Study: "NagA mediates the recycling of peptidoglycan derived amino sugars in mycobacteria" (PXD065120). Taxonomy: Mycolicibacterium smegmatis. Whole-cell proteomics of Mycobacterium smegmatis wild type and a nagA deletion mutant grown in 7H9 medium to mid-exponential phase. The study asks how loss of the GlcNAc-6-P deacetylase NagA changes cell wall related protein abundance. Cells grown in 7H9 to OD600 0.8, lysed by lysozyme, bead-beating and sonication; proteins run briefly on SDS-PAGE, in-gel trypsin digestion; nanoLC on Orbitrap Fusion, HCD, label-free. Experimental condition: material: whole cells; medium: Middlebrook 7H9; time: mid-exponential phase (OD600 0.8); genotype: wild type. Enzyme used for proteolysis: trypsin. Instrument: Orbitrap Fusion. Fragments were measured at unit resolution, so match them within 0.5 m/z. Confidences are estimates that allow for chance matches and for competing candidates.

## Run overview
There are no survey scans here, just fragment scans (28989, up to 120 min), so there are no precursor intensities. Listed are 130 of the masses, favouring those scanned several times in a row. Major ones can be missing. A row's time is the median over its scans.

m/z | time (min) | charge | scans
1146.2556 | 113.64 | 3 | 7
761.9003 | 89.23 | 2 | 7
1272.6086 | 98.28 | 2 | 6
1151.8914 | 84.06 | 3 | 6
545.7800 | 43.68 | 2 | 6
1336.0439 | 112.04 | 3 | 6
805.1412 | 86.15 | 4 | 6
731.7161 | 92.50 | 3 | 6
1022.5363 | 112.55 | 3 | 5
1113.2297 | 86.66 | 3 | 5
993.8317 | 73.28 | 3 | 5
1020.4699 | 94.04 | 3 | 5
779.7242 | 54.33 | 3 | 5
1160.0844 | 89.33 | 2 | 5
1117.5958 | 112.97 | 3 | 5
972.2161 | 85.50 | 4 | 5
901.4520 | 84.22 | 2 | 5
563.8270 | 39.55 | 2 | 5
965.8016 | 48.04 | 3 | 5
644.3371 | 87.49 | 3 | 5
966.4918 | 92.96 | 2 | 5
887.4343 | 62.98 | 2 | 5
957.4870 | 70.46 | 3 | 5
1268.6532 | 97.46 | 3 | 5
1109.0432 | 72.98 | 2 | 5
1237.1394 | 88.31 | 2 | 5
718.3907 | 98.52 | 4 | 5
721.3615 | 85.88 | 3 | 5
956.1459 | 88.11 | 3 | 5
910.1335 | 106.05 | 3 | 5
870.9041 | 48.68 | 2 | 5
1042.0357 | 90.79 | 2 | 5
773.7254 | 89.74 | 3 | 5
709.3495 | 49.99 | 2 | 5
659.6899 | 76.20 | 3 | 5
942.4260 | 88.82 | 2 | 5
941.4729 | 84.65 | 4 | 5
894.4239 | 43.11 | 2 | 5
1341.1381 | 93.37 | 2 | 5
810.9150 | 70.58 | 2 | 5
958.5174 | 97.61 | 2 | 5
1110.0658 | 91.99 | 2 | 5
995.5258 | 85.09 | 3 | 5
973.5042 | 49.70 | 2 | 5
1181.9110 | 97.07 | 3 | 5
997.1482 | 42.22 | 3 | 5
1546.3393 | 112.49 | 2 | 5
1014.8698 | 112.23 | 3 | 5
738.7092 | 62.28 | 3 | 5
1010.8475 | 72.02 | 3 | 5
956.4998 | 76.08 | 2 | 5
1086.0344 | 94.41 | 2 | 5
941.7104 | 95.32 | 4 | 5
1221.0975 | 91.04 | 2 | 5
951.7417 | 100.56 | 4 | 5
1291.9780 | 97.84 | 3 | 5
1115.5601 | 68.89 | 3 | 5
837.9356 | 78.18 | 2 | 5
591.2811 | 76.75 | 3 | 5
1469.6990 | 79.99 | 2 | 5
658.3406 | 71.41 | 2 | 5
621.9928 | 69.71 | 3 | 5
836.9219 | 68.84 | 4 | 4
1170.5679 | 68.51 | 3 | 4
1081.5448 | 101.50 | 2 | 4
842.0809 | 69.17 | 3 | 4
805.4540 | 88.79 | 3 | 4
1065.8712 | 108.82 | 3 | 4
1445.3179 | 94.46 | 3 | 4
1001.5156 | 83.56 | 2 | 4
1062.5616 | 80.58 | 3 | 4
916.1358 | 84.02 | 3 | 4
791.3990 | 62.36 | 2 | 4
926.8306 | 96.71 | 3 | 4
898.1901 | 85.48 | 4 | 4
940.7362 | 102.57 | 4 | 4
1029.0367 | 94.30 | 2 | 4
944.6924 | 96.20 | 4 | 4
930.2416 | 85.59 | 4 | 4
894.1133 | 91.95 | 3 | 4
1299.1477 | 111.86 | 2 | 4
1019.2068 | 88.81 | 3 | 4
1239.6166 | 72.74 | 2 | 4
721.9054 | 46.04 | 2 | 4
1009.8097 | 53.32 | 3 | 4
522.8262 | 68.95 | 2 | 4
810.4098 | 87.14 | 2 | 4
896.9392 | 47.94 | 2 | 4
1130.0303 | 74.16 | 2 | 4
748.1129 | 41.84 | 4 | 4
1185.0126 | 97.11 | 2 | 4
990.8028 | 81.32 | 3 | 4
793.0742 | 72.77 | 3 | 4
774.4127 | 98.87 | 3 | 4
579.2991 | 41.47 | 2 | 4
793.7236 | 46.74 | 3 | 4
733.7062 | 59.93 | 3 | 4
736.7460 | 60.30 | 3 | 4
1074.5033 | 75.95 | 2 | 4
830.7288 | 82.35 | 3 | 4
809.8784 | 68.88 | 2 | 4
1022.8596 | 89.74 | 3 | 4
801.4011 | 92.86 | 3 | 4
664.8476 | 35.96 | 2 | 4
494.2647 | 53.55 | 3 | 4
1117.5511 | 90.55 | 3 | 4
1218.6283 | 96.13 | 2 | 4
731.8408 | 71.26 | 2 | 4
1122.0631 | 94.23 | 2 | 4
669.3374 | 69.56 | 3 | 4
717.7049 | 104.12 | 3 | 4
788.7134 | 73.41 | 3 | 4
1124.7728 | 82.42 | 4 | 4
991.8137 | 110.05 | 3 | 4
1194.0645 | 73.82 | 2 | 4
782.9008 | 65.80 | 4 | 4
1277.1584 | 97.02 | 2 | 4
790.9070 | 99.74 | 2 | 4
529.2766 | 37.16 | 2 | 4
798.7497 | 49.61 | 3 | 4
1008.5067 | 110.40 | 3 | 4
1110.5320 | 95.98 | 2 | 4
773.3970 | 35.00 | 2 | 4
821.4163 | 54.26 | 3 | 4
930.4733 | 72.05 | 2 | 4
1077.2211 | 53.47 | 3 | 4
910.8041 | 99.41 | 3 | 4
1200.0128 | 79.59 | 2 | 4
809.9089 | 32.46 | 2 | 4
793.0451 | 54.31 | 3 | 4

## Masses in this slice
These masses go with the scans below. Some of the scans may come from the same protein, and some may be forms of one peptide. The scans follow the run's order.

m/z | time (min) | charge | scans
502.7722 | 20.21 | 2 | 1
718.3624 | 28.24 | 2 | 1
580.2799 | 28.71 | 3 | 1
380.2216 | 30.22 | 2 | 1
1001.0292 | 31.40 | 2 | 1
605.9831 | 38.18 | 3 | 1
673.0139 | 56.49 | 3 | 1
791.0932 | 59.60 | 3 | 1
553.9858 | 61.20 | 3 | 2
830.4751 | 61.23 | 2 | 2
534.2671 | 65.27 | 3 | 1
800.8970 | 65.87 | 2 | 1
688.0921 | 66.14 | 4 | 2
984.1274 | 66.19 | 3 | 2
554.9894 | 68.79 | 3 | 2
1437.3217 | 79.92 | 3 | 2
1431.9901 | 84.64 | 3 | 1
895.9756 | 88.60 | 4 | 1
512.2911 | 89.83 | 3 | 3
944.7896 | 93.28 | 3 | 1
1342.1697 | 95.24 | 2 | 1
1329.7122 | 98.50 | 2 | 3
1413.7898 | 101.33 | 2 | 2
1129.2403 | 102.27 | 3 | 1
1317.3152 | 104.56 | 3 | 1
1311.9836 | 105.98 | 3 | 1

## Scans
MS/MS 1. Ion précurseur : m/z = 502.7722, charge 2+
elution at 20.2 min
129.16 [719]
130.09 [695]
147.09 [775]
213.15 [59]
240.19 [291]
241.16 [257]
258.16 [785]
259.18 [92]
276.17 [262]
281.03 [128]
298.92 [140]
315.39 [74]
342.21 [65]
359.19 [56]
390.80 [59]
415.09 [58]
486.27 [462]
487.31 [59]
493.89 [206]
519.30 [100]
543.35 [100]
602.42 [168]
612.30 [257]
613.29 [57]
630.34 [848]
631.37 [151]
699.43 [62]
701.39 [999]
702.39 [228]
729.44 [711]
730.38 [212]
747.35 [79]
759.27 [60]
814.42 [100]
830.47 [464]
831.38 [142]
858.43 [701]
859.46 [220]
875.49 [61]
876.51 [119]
Best match: TRLDGSVEK (secure, 99%)
Annotated peaks:
- 147.09: y1
- 276.17: y2
- 519.30: y5
- 747.35: y7
- 258.16: b2
- 486.27: b4
- 543.35: b5
- 630.34: b6
- 729.44: b7
- 858.43: b8
- 129.16: y1-H2O
- 240.19: b2-H2O
- 612.30: b6-H2O
- 493.89: parent-H2O++
- 487.31: b4 isotope
- 631.37: b6 isotope
- 859.46: b8 isotope

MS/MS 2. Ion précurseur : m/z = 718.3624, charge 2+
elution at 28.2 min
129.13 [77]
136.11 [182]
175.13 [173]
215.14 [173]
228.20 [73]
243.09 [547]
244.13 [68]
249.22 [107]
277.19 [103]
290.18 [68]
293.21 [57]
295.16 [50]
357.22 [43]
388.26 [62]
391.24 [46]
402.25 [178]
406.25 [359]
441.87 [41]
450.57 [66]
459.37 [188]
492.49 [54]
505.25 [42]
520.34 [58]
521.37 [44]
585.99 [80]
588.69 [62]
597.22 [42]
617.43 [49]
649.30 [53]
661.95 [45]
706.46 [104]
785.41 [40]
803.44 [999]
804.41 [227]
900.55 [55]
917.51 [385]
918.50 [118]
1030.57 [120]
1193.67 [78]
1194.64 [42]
Best match: IEYLNPGGSSKDR (secure, 99%)
Annotated peaks:
- 175.13: y1
- 290.18: y2
- 505.25: y4
- 649.30: y6
- 706.46: y7
- 803.44: y8
- 402.25: y8++
- 917.51: y9
- 459.37: y9++
- 1030.57: y10
- 1193.67: y11
- 661.95: y12++
- 243.09: b2
- 406.25: b3
- 785.41: y8-H2O
- 900.55: y9-NH3
- 388.26: b3-H2O
- 215.14: a2
- 136.11: immonium Y
- 804.41: y8 isotope
- 918.50: y9 isotope
- 1194.64: y11 isotope

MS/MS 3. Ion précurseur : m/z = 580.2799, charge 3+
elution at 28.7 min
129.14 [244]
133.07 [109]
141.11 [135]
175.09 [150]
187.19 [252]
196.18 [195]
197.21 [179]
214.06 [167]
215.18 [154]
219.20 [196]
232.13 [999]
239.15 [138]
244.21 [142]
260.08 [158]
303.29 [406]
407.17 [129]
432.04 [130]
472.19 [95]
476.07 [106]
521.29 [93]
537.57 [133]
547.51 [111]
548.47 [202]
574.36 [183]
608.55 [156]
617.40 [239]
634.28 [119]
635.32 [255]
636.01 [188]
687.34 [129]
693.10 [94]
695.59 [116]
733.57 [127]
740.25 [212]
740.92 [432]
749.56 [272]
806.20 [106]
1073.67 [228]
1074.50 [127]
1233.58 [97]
Best match: C[Carbamidomethyl]VFVC[Carbamidomethyl]PDKVSEDKR (secure, 99%)
Annotated peaks:
- 175.09: y1
- 303.29: y2
- 547.51: y4
- 634.28: y5
- 733.57: y6
- 1073.67: y9
- 537.57: y9++
- 1233.58: y10
- 740.25: y12++
- 260.08: b2
- 407.17: b3
- 608.55: y10-H2O++
- 133.07: a1
- 232.13: a2
- 617.40: y10++ or y5-NH3
- 574.36: parent-H2O+++
- 1074.50: y9 isotope

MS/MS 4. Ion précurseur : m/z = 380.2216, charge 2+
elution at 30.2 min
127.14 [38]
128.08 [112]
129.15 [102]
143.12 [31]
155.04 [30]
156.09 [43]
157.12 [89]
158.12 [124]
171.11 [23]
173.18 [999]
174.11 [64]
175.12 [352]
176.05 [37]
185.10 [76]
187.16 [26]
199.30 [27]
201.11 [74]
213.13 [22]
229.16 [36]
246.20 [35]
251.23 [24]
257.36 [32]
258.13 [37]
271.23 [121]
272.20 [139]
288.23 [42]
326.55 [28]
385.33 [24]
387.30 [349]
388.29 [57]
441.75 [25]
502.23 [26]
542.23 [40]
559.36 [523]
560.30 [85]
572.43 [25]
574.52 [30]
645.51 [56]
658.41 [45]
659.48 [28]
Best match: TVGDVLR (secure, 99%)
Annotated peaks:
- 175.12: y1
- 288.23: y2
- 387.30: y3
- 502.23: y4
- 559.36: y5
- 658.41: y6
- 201.11: b2
- 258.13: b3
- 157.12: y1-H2O
- 158.12: y1-NH3
- 271.23: y2-NH3
- 173.18: a2
- 388.29: y3 isotope
- 560.30: y5 isotope

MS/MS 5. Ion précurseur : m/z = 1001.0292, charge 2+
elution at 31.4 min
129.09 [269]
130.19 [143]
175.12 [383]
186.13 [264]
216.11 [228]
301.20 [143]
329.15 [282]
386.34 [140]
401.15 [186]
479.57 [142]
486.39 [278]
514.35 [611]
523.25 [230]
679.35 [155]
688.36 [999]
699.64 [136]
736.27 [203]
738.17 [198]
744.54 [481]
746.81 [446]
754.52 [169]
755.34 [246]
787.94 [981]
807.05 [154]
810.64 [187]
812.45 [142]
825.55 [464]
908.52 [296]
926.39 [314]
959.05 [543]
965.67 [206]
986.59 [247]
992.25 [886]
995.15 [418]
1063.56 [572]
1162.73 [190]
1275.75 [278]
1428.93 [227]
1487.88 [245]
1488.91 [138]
Best match: GKSGALPDLVHTHPSETVR (secure, 99%)
Annotated peaks:
- 175.12: y1
- 688.36: y6
- 825.55: y7
- 926.39: y8
- 1063.56: y9
- 1162.73: y10
- 1275.75: y11
- 1487.88: y13
- 744.54: y13++
- 186.13: b2
- 401.15: b5
- 514.35: b6
- 523.25: y9-H2O++
- 486.39: a6 or y4-H2O
- 908.52: y8-H2O or y17++
- 992.25: parent-H2O++
- 1488.91: y13 isotope

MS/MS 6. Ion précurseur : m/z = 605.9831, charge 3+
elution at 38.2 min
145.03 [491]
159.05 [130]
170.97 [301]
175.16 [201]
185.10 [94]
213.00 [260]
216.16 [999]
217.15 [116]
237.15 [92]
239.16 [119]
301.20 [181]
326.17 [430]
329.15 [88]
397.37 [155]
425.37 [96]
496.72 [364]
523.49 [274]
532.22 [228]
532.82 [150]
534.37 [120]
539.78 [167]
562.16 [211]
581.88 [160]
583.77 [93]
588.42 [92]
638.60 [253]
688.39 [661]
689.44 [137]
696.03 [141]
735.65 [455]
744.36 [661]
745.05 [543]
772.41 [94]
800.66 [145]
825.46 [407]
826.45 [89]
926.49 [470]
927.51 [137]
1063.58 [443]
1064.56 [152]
Compared with scan 5, this peptide measures about 185.12 Da lighter. The peaks in common include scan 5's y1, y6, y7, y8, y9 and y13++. Moved by the same mass: that scan's b5 to 216.16 (b3 here), b6 to 329.15 (b4 here).
Best match: SGALPDLVHTHPSETVR (secure, 99%)
Annotated peaks:
- 175.16: y1
- 688.39: y6
- 825.46: y7
- 926.49: y8
- 1063.58: y9
- 532.22: y9++
- 581.88: y10++
- 638.60: y11++
- 696.03: y12++
- 744.36: y13++
- 534.37: y14+++
- 145.03: b2
- 216.16: b3
- 329.15: b4
- 523.49: y9-H2O++
- 301.20: a4
- 496.72: b10++ or y13+++
- 689.44: y6 isotope
- 826.45: y7 isotope
- 927.51: y8 isotope
- 1064.56: y9 isotope

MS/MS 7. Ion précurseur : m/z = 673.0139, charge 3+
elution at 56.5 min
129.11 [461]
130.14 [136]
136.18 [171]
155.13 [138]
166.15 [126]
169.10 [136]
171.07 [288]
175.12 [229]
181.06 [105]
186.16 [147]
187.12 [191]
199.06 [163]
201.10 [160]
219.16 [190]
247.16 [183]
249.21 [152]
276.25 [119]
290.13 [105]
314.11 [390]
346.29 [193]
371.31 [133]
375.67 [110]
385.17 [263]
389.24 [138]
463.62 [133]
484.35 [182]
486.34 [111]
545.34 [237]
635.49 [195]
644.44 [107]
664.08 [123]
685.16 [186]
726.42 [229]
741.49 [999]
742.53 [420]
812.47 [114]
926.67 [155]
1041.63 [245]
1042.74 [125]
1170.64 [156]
Best match: ESDAVM[Oxidation]VVEDGKPVGVLTR (secure, 99%)
Annotated peaks:
- 175.12: y1
- 276.25: y2
- 389.24: y3
- 545.34: y5
- 644.44: y6
- 741.49: y7
- 926.67: y9
- 463.62: y9++
- 1041.63: y10
- 1170.64: y11
- 635.49: y12++
- 685.16: y13++
- 199.06: b2-H2O
- 314.11: b3-H2O
- 385.17: b4-H2O
- 371.31: y7++ or y3-H2O
- 742.53: y7 isotope
- 1042.74: y10 isotope

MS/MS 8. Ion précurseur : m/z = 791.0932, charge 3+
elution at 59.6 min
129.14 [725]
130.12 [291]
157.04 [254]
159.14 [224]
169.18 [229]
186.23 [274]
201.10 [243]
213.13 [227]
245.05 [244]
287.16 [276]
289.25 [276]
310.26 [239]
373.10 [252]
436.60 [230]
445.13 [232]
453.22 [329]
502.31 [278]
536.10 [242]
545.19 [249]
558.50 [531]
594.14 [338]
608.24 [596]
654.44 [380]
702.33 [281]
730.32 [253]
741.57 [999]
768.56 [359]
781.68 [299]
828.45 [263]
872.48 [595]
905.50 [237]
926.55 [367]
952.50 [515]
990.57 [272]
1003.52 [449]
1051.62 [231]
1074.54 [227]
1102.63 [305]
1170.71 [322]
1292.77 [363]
Relative to scan 7, the neutral mass is about 354.24 Da heavier. Shared peaks include that scan's y7, y9 and y11.
Best match: TLRESDAVMVVEDGKPVGVLTR (probable, 90%)
Annotated peaks:
- 741.57: y7
- 926.55: y9
- 1170.71: y11
- 186.23: b3++
- 702.33: b6
- 872.48: b8
- 1003.52: b9
- 502.31: b9++
- 1102.63: b10
- 157.04: y1-H2O
- 1074.54: a10

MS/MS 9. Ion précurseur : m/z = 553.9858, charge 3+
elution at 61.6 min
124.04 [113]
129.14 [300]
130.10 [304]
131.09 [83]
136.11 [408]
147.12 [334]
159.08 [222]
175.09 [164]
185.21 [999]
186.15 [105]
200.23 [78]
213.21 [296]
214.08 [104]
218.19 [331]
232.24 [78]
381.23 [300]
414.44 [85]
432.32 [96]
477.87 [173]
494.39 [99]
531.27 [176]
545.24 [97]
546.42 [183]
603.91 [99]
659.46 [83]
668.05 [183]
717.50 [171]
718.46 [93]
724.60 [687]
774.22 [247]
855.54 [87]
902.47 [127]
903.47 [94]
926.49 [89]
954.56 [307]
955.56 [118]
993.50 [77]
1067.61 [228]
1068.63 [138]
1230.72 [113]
Best match: LVLQDDRNLVLYAK (secure, 99%)
Annotated peaks:
- 147.12: y1
- 218.19: y2
- 381.23: y3
- 494.39: y4
- 546.42: y9++
- 603.91: y10++
- 668.05: y11++
- 724.60: y12++
- 774.22: y13++
- 213.21: b2
- 954.56: b8
- 477.87: b8++
- 1067.61: b9
- 129.14: y1-H2O
- 130.10: y1-NH3
- 200.23: y2-H2O
- 185.21: a2
- 136.11: immonium Y
- 955.56: b8 isotope
- 1068.63: b9 isotope

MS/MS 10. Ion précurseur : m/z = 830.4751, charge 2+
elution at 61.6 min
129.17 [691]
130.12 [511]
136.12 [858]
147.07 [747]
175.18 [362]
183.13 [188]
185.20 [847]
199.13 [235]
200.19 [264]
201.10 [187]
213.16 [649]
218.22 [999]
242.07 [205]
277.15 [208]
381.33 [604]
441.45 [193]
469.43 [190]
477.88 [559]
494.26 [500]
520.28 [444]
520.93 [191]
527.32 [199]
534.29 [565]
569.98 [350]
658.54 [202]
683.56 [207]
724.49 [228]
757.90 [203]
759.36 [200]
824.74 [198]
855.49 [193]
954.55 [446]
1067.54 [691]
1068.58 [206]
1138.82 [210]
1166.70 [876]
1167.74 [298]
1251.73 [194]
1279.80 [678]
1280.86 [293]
The same neutral mass as scan 9, at another charge and at about the same time. Shared peaks include that scan's b8, b8++, b9, y1, y2, y3, y4 and y12++.
Best match: LVLQDDRNLVLYAK (secure, 98%)
Annotated peaks:
- 147.07: y1
- 218.22: y2
- 381.33: y3
- 494.26: y4
- 724.49: y12++
- 213.16: b2
- 954.55: b8
- 477.88: b8++
- 1067.54: b9
- 534.29: b9++
- 1166.70: b10
- 1279.80: b11
- 129.17: y1-H2O
- 200.19: y2-H2O
- 185.20: a2
- 136.12: immonium Y
- 1068.58: b9 isotope
- 1167.74: b10 isotope
- 1280.86: b11 isotope

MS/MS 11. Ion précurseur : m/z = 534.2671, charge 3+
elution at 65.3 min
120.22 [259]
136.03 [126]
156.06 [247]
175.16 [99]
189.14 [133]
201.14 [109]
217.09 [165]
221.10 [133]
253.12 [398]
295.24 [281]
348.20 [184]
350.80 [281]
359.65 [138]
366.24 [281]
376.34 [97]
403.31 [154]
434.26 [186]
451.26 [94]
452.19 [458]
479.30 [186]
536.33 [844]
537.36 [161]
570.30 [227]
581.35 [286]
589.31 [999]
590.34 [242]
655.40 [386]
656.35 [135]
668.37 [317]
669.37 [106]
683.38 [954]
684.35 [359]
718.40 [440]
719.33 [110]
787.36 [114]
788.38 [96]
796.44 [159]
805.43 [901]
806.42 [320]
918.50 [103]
Best match: HDLLGFLSEGGYRH (secure, 99%)
Annotated peaks:
- 156.06: y1
- 589.31: y5
- 718.40: y6
- 359.65: y6++
- 805.43: y7
- 403.31: y7++
- 918.50: y8
- 253.12: b2
- 366.24: b3
- 479.30: b4
- 536.33: b5
- 683.38: b6
- 796.44: b7
- 787.36: y7-H2O
- 348.20: b3-H2O
- 655.40: a6
- 295.24: y5++ or y2-NH3
- 120.22: immonium F
- 136.03: immonium Y
- 537.36: b5 isotope
- 590.34: y5 isotope
- 684.35: b6 isotope
- 719.33: y6 isotope
- 806.42: y7 isotope

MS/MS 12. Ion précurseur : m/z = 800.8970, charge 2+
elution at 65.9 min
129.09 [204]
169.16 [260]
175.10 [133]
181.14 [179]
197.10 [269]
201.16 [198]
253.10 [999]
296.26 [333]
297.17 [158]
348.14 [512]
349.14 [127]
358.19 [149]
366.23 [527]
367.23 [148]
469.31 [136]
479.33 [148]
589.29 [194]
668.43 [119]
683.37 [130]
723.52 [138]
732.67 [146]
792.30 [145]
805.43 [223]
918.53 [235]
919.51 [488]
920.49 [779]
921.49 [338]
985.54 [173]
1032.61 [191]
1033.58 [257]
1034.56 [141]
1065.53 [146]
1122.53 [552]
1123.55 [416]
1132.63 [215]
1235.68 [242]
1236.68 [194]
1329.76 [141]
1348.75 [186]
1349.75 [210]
The same neutral mass as scan 11, in a different charge state. Recurring here: scan 11's b2, b3, b4, b6, y5, y7 and y8.
Best match: HDLLGFLSEGGYRH (secure, 99%)
Annotated peaks:
- 589.29: y5
- 805.43: y7
- 918.53: y8
- 1065.53: y9
- 1122.53: y10
- 1235.68: y11
- 1348.75: y12
- 732.67: y13++
- 253.10: b2
- 366.23: b3
- 479.33: b4
- 683.37: b6
- 348.14: b3-H2O
- 723.52: b13++ or y13-H2O++
- 367.23: b3 isotope
- 1123.55: y10 isotope
- 1236.68: y11 isotope

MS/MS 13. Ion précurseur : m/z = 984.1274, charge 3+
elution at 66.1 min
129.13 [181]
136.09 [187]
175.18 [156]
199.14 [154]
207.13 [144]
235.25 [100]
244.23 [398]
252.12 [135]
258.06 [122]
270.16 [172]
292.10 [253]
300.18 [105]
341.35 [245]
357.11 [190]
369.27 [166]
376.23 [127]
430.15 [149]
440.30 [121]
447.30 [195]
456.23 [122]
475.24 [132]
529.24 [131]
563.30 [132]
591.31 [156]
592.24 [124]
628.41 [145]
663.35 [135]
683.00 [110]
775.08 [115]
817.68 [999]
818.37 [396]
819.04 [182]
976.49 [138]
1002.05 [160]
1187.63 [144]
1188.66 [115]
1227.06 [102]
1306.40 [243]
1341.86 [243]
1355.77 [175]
Best match: AYGAEVVVC[Carbamidomethyl]PTAVPPDHPDSYYSVSNR (probable, 90%)
Annotated peaks:
- 175.18: y1
- 376.23: y3
- 475.24: y4
- 1187.63: y10
- 817.68: y14++
- 235.25: b2
- 292.10: b3
- 591.31: b6
- 207.13: a2
- 563.30: a6
- 136.09: immonium Y
- 1188.66: y10 isotope

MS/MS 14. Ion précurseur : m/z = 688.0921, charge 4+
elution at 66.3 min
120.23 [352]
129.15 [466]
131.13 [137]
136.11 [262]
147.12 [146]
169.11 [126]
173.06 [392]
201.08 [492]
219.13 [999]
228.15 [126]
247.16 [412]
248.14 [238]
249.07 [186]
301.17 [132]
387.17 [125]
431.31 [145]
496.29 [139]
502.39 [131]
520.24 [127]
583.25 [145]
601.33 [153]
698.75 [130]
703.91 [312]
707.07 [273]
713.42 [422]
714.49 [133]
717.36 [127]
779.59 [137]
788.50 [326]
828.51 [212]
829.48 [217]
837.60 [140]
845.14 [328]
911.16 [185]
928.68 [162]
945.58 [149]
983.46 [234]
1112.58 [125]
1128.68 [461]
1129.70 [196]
Best match: AEVQTDGNFVLYTAEKPVWHTDTK (probable, 90%)
Annotated peaks:
- 147.12: y1
- 248.14: y2
- 601.33: y5
- 301.17: y5++
- 983.46: y8
- 707.07: y12++
- 788.50: y13++
- 845.14: y14++
- 201.08: b2
- 129.15: y1-H2O
- 583.25: y5-H2O
- 779.59: y13-H2O++
- 173.06: a2
- 120.23: immonium F
- 136.11: immonium Y

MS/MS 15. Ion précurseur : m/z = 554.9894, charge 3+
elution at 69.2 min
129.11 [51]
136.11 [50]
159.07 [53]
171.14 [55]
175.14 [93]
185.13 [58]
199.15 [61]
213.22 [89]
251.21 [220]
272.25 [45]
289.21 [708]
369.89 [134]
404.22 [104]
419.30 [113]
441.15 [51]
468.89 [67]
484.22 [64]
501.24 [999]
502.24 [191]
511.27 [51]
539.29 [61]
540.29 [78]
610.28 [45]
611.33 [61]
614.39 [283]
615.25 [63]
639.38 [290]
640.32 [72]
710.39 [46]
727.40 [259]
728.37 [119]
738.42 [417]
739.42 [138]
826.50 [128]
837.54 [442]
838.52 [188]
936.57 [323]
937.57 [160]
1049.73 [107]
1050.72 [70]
Best match: KAGPDAVVVVLLPDGGR (secure, 99%)
Annotated peaks:
- 175.14: y1
- 289.21: y3
- 404.22: y4
- 501.24: y5
- 251.21: y5++
- 614.39: y6
- 727.40: y7
- 826.50: y8
- 129.11: b3++
- 540.29: b6
- 639.38: b7
- 738.42: b8
- 369.89: b8++
- 837.54: b9
- 419.30: b9++
- 936.57: b10
- 468.89: b10++
- 1049.73: b11
- 272.25: y3-NH3
- 484.22: y5-NH3
- 611.33: a7
- 502.24: y5 isotope
- 615.25: y6 isotope
- 640.32: b7 isotope
- 728.37: y7 isotope
- 739.42: b8 isotope
- 838.52: b9 isotope
- 937.57: b10 isotope
- 1050.72: b11 isotope

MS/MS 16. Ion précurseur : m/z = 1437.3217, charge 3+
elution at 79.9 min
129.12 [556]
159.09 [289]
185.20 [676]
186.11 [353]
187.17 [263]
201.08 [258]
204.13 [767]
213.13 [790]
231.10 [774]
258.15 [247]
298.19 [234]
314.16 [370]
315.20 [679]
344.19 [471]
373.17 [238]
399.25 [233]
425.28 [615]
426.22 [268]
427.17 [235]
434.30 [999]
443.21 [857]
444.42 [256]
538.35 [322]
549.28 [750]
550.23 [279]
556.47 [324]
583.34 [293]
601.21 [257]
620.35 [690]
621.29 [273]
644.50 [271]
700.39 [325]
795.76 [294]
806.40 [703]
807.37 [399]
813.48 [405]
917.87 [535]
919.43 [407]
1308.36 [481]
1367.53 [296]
Best match: LVTEIEGAWKPDQYSNQM[Oxidation]GPESHYETTGPEIWADTEGK (probable, 90%)
Annotated peaks:
- 204.13: y2
- 434.30: y4
- 549.28: y5
- 620.35: y6
- 806.40: y7
- 919.43: y8
- 213.13: b2
- 314.16: b3
- 443.21: b4
- 556.47: b5
- 813.48: b8
- 129.12: y1-H2O
- 315.20: y3-H2O
- 425.28: b4-H2O
- 538.35: b5-H2O
- 185.20: a2
- 159.09: immonium W
- 550.23: y5 isotope
- 621.29: y6 isotope
- 807.37: y7 isotope

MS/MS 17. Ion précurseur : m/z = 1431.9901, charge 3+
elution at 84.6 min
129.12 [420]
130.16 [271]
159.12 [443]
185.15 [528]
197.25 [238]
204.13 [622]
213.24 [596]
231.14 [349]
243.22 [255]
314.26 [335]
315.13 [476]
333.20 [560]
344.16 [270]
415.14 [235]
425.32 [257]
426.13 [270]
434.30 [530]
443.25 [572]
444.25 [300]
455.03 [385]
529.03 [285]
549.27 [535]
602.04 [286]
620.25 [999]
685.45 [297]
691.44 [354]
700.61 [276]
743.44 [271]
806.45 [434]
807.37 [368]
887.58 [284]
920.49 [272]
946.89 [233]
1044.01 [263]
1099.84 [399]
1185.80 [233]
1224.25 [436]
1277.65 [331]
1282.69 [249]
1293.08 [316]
Relative to scan 16, the neutral mass is about 15.99 Da lighter. Recurring here: that scan's b2, b3, b4, y2, y4, y5, y6 and y7.
Best match: LVTEIEGAWKPDQYSNQMGPESHYETTGPEIWADTEGK (probable, 90%)
Annotated peaks:
- 204.13: y2
- 333.20: y3
- 434.30: y4
- 549.27: y5
- 620.25: y6
- 806.45: y7
- 602.04: y11++
- 213.24: b2
- 314.26: b3
- 443.25: b4
- 685.45: b6
- 129.12: y1-H2O
- 425.32: b4-H2O
- 185.15: a2
- 415.14: a4
- 159.12: immonium W

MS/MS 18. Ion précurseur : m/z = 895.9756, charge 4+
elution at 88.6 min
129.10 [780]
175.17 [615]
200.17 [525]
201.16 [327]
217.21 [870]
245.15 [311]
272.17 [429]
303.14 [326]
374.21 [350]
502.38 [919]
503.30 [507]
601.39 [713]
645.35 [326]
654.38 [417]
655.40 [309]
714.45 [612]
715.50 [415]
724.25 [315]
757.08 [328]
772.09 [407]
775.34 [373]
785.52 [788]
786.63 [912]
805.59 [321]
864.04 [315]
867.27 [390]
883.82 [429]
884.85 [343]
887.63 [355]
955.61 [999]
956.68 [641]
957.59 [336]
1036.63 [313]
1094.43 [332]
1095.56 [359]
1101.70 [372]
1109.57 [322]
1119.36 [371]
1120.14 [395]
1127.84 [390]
Best match: MIEAAEVSGELKPGGTIVEPTSGNTGVGLALVAQQR via the M+1 peak (probable, 90%)
Annotated peaks:
- 175.17: y1
- 303.14: y2
- 502.38: y4
- 601.39: y5
- 714.45: y6
- 785.52: y7
- 955.61: y9
- 245.15: b2
- 374.21: b3
- 645.35: b6
- 1127.84: b23++
- 1036.63: y10-H2O
- 217.21: a2

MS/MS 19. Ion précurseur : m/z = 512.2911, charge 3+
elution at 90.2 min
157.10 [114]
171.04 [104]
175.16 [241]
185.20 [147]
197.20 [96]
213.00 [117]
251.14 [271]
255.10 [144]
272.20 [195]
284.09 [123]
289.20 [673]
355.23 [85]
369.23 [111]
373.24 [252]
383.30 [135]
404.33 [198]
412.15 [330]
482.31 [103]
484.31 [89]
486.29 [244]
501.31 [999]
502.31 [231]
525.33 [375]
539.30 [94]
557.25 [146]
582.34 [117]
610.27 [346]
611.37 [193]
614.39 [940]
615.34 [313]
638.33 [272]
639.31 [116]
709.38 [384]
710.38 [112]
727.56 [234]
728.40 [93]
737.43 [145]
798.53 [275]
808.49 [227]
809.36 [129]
Against scan 15, the neutral mass is about 128.09 Da lighter. The peaks in common include that scan's y1, y3, y4, y5, y5++, y6 and y7. Moved by the same mass, divided by the ion's charge: that scan's b6 to 412.15 (b5 here), b8 to 610.27 (b7 here), b9 to 709.38 (b8 here), b9++ to 355.23 (b8++ here), b10 to 808.49 (b9 here).
Best match: AGPDAVVVVLLPDGGR (secure, 99%)
Annotated peaks:
- 175.16: y1
- 289.20: y3
- 404.33: y4
- 501.31: y5
- 251.14: y5++
- 614.39: y6
- 727.56: y7
- 412.15: b5
- 610.27: b7
- 709.38: b8
- 355.23: b8++
- 808.49: b9
- 157.10: y1-H2O
- 272.20: y3-NH3
- 582.34: a7
- 502.31: y5 isotope
- 615.34: y6 isotope
- 728.40: y7 isotope
- 809.36: b9 isotope

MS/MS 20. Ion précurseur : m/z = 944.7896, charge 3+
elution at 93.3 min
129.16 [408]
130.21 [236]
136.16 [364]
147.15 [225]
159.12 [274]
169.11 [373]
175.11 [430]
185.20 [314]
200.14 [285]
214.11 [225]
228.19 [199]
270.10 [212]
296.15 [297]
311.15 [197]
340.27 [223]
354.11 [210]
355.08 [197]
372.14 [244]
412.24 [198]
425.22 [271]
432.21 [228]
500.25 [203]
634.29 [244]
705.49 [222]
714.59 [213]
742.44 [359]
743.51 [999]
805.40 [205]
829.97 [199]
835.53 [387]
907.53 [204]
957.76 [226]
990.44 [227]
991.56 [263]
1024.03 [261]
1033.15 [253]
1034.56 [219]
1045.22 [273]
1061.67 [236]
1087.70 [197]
Best match: EYGVSQMPVVGAEPPVMAGEVAGSVSER (probable, 90%)
Annotated peaks:
- 175.11: y1
- 634.29: y6
- 705.49: y7
- 990.44: y10
- 743.51: y15++
- 147.15: b2++
- 991.56: b9
- 136.16: immonium Y

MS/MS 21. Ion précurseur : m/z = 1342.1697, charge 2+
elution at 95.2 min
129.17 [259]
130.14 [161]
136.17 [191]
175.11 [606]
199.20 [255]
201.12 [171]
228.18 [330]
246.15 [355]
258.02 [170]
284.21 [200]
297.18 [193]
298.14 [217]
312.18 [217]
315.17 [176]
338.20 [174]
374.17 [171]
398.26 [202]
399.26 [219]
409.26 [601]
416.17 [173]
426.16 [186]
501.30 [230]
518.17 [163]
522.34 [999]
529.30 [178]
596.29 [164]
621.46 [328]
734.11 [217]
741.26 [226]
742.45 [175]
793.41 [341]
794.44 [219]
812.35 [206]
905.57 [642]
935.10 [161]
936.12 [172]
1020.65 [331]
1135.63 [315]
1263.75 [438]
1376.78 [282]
Best match: GGSLQSGNGAYTLTLQDDGNLVLYAR (probable, 90%)
Annotated peaks:
- 175.11: y1
- 246.15: y2
- 409.26: y3
- 522.34: y4
- 621.46: y5
- 905.57: y8
- 1020.65: y9
- 1135.63: y10
- 1263.75: y11
- 1376.78: y12
- 315.17: b4
- 228.18: y2-H2O
- 297.18: b4-H2O
- 298.14: b4-NH3
- 426.16: b5-NH3
- 741.26: b9-NH3
- 812.35: b10-NH3
- 136.17: immonium Y

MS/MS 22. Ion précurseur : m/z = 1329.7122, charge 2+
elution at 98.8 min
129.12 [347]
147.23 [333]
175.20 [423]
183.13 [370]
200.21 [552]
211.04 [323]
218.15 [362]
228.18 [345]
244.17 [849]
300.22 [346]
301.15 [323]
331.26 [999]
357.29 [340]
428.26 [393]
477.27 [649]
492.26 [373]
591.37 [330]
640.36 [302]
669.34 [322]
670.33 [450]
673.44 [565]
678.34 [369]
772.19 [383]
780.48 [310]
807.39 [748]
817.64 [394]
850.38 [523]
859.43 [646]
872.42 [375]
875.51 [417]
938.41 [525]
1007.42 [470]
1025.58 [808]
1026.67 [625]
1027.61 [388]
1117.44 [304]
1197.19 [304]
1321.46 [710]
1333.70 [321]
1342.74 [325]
Best match: LADAVAEHMSPPLPLIGAGELVSTAAK (probable, 90%)
Annotated peaks:
- 147.23: y1
- 218.15: y2
- 477.27: y5
- 875.51: y9
- 817.64: y17++
- 300.22: b3
- 670.33: b7
- 807.39: b8
- 938.41: b9
- 1025.58: b10
- 129.12: y1-H2O
- 200.21: y2-H2O
- 1007.42: b10-H2O
- 1026.67: b10 isotope

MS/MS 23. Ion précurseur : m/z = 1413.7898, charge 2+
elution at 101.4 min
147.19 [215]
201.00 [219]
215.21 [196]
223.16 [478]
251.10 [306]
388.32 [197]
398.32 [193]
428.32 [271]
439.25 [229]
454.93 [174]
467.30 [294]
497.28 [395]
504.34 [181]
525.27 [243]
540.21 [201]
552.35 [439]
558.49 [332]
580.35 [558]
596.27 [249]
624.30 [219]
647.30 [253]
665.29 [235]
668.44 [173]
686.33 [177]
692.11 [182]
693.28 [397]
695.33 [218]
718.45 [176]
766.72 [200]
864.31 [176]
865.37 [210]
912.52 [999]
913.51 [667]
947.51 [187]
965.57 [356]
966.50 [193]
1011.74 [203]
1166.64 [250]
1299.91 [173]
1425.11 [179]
Best match: HISELIGNTPLVQLNSVVPEGAGLVAAK (probable, 90%)
Annotated peaks:
- 147.19: y1
- 388.32: y4
- 558.49: y6
- 686.33: y8
- 912.52: y10
- 1011.74: y11
- 1425.11: y15
- 251.10: b2
- 467.30: b4
- 580.35: b5
- 693.28: b6
- 864.31: b8
- 965.57: b9
- 668.44: y8-H2O
- 947.51: b9-H2O
- 223.16: a2
- 439.25: a4
- 552.35: a5
- 665.29: a6
- 913.51: y10 isotope
- 966.50: b9 isotope

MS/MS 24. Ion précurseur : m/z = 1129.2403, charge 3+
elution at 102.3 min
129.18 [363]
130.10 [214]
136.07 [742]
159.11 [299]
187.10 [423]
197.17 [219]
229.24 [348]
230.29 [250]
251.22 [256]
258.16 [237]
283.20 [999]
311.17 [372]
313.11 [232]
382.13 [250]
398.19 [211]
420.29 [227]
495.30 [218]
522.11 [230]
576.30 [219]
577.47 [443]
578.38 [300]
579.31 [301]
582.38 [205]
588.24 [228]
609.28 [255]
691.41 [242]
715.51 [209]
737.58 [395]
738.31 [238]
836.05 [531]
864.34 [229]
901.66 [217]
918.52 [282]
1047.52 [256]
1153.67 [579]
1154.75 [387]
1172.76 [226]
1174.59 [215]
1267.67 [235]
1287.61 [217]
Best match: FYGDGSKYQQIADASGIANPDLIHPGQVLTIP (uncertain, 60%)
Annotated peaks:
- 229.24: y2
- 311.17: b2
- 918.52: b8
- 1174.59: b10
- 588.24: b10++
- 1287.61: b11
- 737.58: b13++
- 901.66: b17++
- 609.28: b6-H2O
- 738.31: b7-NH3
- 836.05: b16-H2O++
- 283.20: a2
- 136.07: immonium Y

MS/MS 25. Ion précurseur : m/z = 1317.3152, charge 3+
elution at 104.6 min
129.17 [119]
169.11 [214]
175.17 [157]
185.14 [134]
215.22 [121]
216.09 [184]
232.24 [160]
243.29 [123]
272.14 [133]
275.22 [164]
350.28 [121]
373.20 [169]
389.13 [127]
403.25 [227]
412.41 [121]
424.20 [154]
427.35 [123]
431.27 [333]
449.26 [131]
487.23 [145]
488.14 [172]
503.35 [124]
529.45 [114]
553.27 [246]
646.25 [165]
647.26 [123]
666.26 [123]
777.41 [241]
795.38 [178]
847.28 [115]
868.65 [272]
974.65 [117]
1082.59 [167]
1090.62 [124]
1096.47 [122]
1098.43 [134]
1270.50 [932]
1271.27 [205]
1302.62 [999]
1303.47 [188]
Best match: EYGVSQMPVVGAEPPVM[Oxidation]AGEVAGSVSERELLSAVFEGR (uncertain, 60%)
Annotated peaks:
- 175.17: y1
- 232.24: y2
- 1302.62: y25++
- 1096.47: y32+++
- 350.28: b3
- 449.26: b4
- 795.38: b7
- 1090.62: b10
- 215.22: y2-NH3
- 275.22: b2-H2O
- 431.27: b4-H2O
- 646.25: b6-H2O
- 777.41: b7-H2O
- 868.65: y16++ or y25+++
- 974.65: y9-NH3 or b9-NH3

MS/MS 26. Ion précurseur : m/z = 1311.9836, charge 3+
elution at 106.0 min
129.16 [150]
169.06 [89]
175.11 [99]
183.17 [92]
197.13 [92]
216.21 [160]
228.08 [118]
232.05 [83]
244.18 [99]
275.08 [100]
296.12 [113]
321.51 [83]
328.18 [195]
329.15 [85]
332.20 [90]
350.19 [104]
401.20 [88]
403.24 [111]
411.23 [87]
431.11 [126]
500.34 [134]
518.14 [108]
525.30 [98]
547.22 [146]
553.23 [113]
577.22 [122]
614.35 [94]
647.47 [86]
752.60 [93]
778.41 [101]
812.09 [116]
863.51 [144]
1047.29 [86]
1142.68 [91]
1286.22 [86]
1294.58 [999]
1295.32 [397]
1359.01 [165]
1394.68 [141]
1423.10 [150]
Best match: EYGVSQMPVVGAEPPVMAGEVAGSVSERELLSAVFEGR (uncertain, 60%)
Annotated peaks:
- 175.11: y1
- 232.05: y2
- 1294.58: y25++
- 863.51: y25+++
- 1359.01: y26++
- 1394.68: y27++
- 1423.10: y28++
- 350.19: b3
- 275.08: b2-H2O
- 332.20: b3-H2O
- 431.11: b4-H2O
- 518.14: b5-H2O
- 778.41: b7-NH3

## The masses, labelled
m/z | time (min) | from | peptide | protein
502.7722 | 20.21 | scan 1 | TRLDGSVEK | Cystathionine beta-synthase (A0R2X8)
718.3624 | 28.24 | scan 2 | IEYLNPGGSSKDR | Cystathionine beta-synthase (A0R2X8)
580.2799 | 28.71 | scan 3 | C[Carbamidomethyl]VFVC[Carbamidomethyl]PDKVSEDKR | Cystathionine beta-synthase (A0R2X8)
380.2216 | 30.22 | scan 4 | TVGDVLR | Cystathionine beta-synthase (A0R2X8)
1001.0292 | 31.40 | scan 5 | GKSGALPDLVHTHPSETVR | Cystathionine beta-synthase (A0R2X8)
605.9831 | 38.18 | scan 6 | SGALPDLVHTHPSETVR | Cystathionine beta-synthase (A0R2X8)
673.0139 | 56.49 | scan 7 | ESDAVM[Oxidation]VVEDGKPVGVLTR | Cystathionine beta-synthase (A0R2X8)
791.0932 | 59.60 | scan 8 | TLRESDAVMVVEDGKPVGVLTR | Cystathionine beta-synthase (A0R2X8)
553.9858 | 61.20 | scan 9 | LVLQDDRNLVLYAK | LysM domain protein (I7FMU4)
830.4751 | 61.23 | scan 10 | LVLQDDRNLVLYAK | LysM domain protein (I7FMU4)
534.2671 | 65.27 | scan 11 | HDLLGFLSEGGYRH | Cystathionine beta-synthase (A0R2X8)
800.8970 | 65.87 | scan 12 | HDLLGFLSEGGYRH | Cystathionine beta-synthase (A0R2X8)
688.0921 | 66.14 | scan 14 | AEVQTDGNFVLYTAEKPVWHTDTK | LysM domain protein (I7FMU4)
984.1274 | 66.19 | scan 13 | AYGAEVVVC[Carbamidomethyl]PTAVPPDHPDSYYSVSNR | Cystathionine beta-synthase (A0R2X8)
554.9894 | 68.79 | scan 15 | KAGPDAVVVVLLPDGGR | Cystathionine beta-synthase (A0R2X8)
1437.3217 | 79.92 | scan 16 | LVTEIEGAWKPDQYSNQM[Oxidation]GPESHYETTGPEIWADTEGK | Cystathionine beta-synthase (A0R2X8)
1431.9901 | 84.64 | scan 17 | LVTEIEGAWKPDQYSNQMGPESHYETTGPEIWADTEGK | Cystathionine beta-synthase (A0R2X8)
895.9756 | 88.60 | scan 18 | MIEAAEVSGELKPGGTIVEPTSGNTGVGLALVAQQR via the M+1 peak | Cystathionine beta-synthase (A0R2X8)
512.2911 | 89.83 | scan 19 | AGPDAVVVVLLPDGGR | Cystathionine beta-synthase (A0R2X8)
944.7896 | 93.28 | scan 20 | EYGVSQMPVVGAEPPVMAGEVAGSVSER | Cystathionine beta-synthase (A0R2X8)
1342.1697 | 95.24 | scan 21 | GGSLQSGNGAYTLTLQDDGNLVLYAR | LysM domain protein (I7FMU4)
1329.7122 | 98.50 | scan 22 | LADAVAEHMSPPLPLIGAGELVSTAAK | Cystathionine beta-synthase (A0R2X8)
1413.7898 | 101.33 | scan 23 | HISELIGNTPLVQLNSVVPEGAGLVAAK | Cystathionine beta-synthase (A0R2X8)
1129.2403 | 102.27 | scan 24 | FYGDGSKYQQIADASGIANPDLIHPGQVLTIP (uncertain) | LysM domain protein (I7FMU4), if the peptide is right
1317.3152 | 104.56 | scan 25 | EYGVSQMPVVGAEPPVM[Oxidation]AGEVAGSVSERELLSAVFEGR (uncertain) | Cystathionine beta-synthase (A0R2X8), if the peptide is right
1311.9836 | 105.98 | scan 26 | EYGVSQMPVVGAEPPVMAGEVAGSVSERELLSAVFEGR (uncertain) | Cystathionine beta-synthase (A0R2X8), if the peptide is right

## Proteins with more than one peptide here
- Scans 1, 2, 3, 4, 5, 6, 7, 8, 11, 12, 13, 15, 16, 17, 18, 19, 20, 22 and 23: 17 peptides of Cystathionine beta-synthase (MSMEG_5270, A0R2X8). These scans cover residues 6-46, 51-86, 90-103, 108-172, 283-299, 319-353, 361-388 and 401-463 of its 463 residues. Scans 25 and 26 may belong here too.
- Scans 9, 10, 14 and 21: 3 peptides of LysM domain protein (MSMEI_3575, I7FMU4). These scans cover residues 14-39, 56-79 and 86-99 of its 208 residues. Scan 24 may belong here too.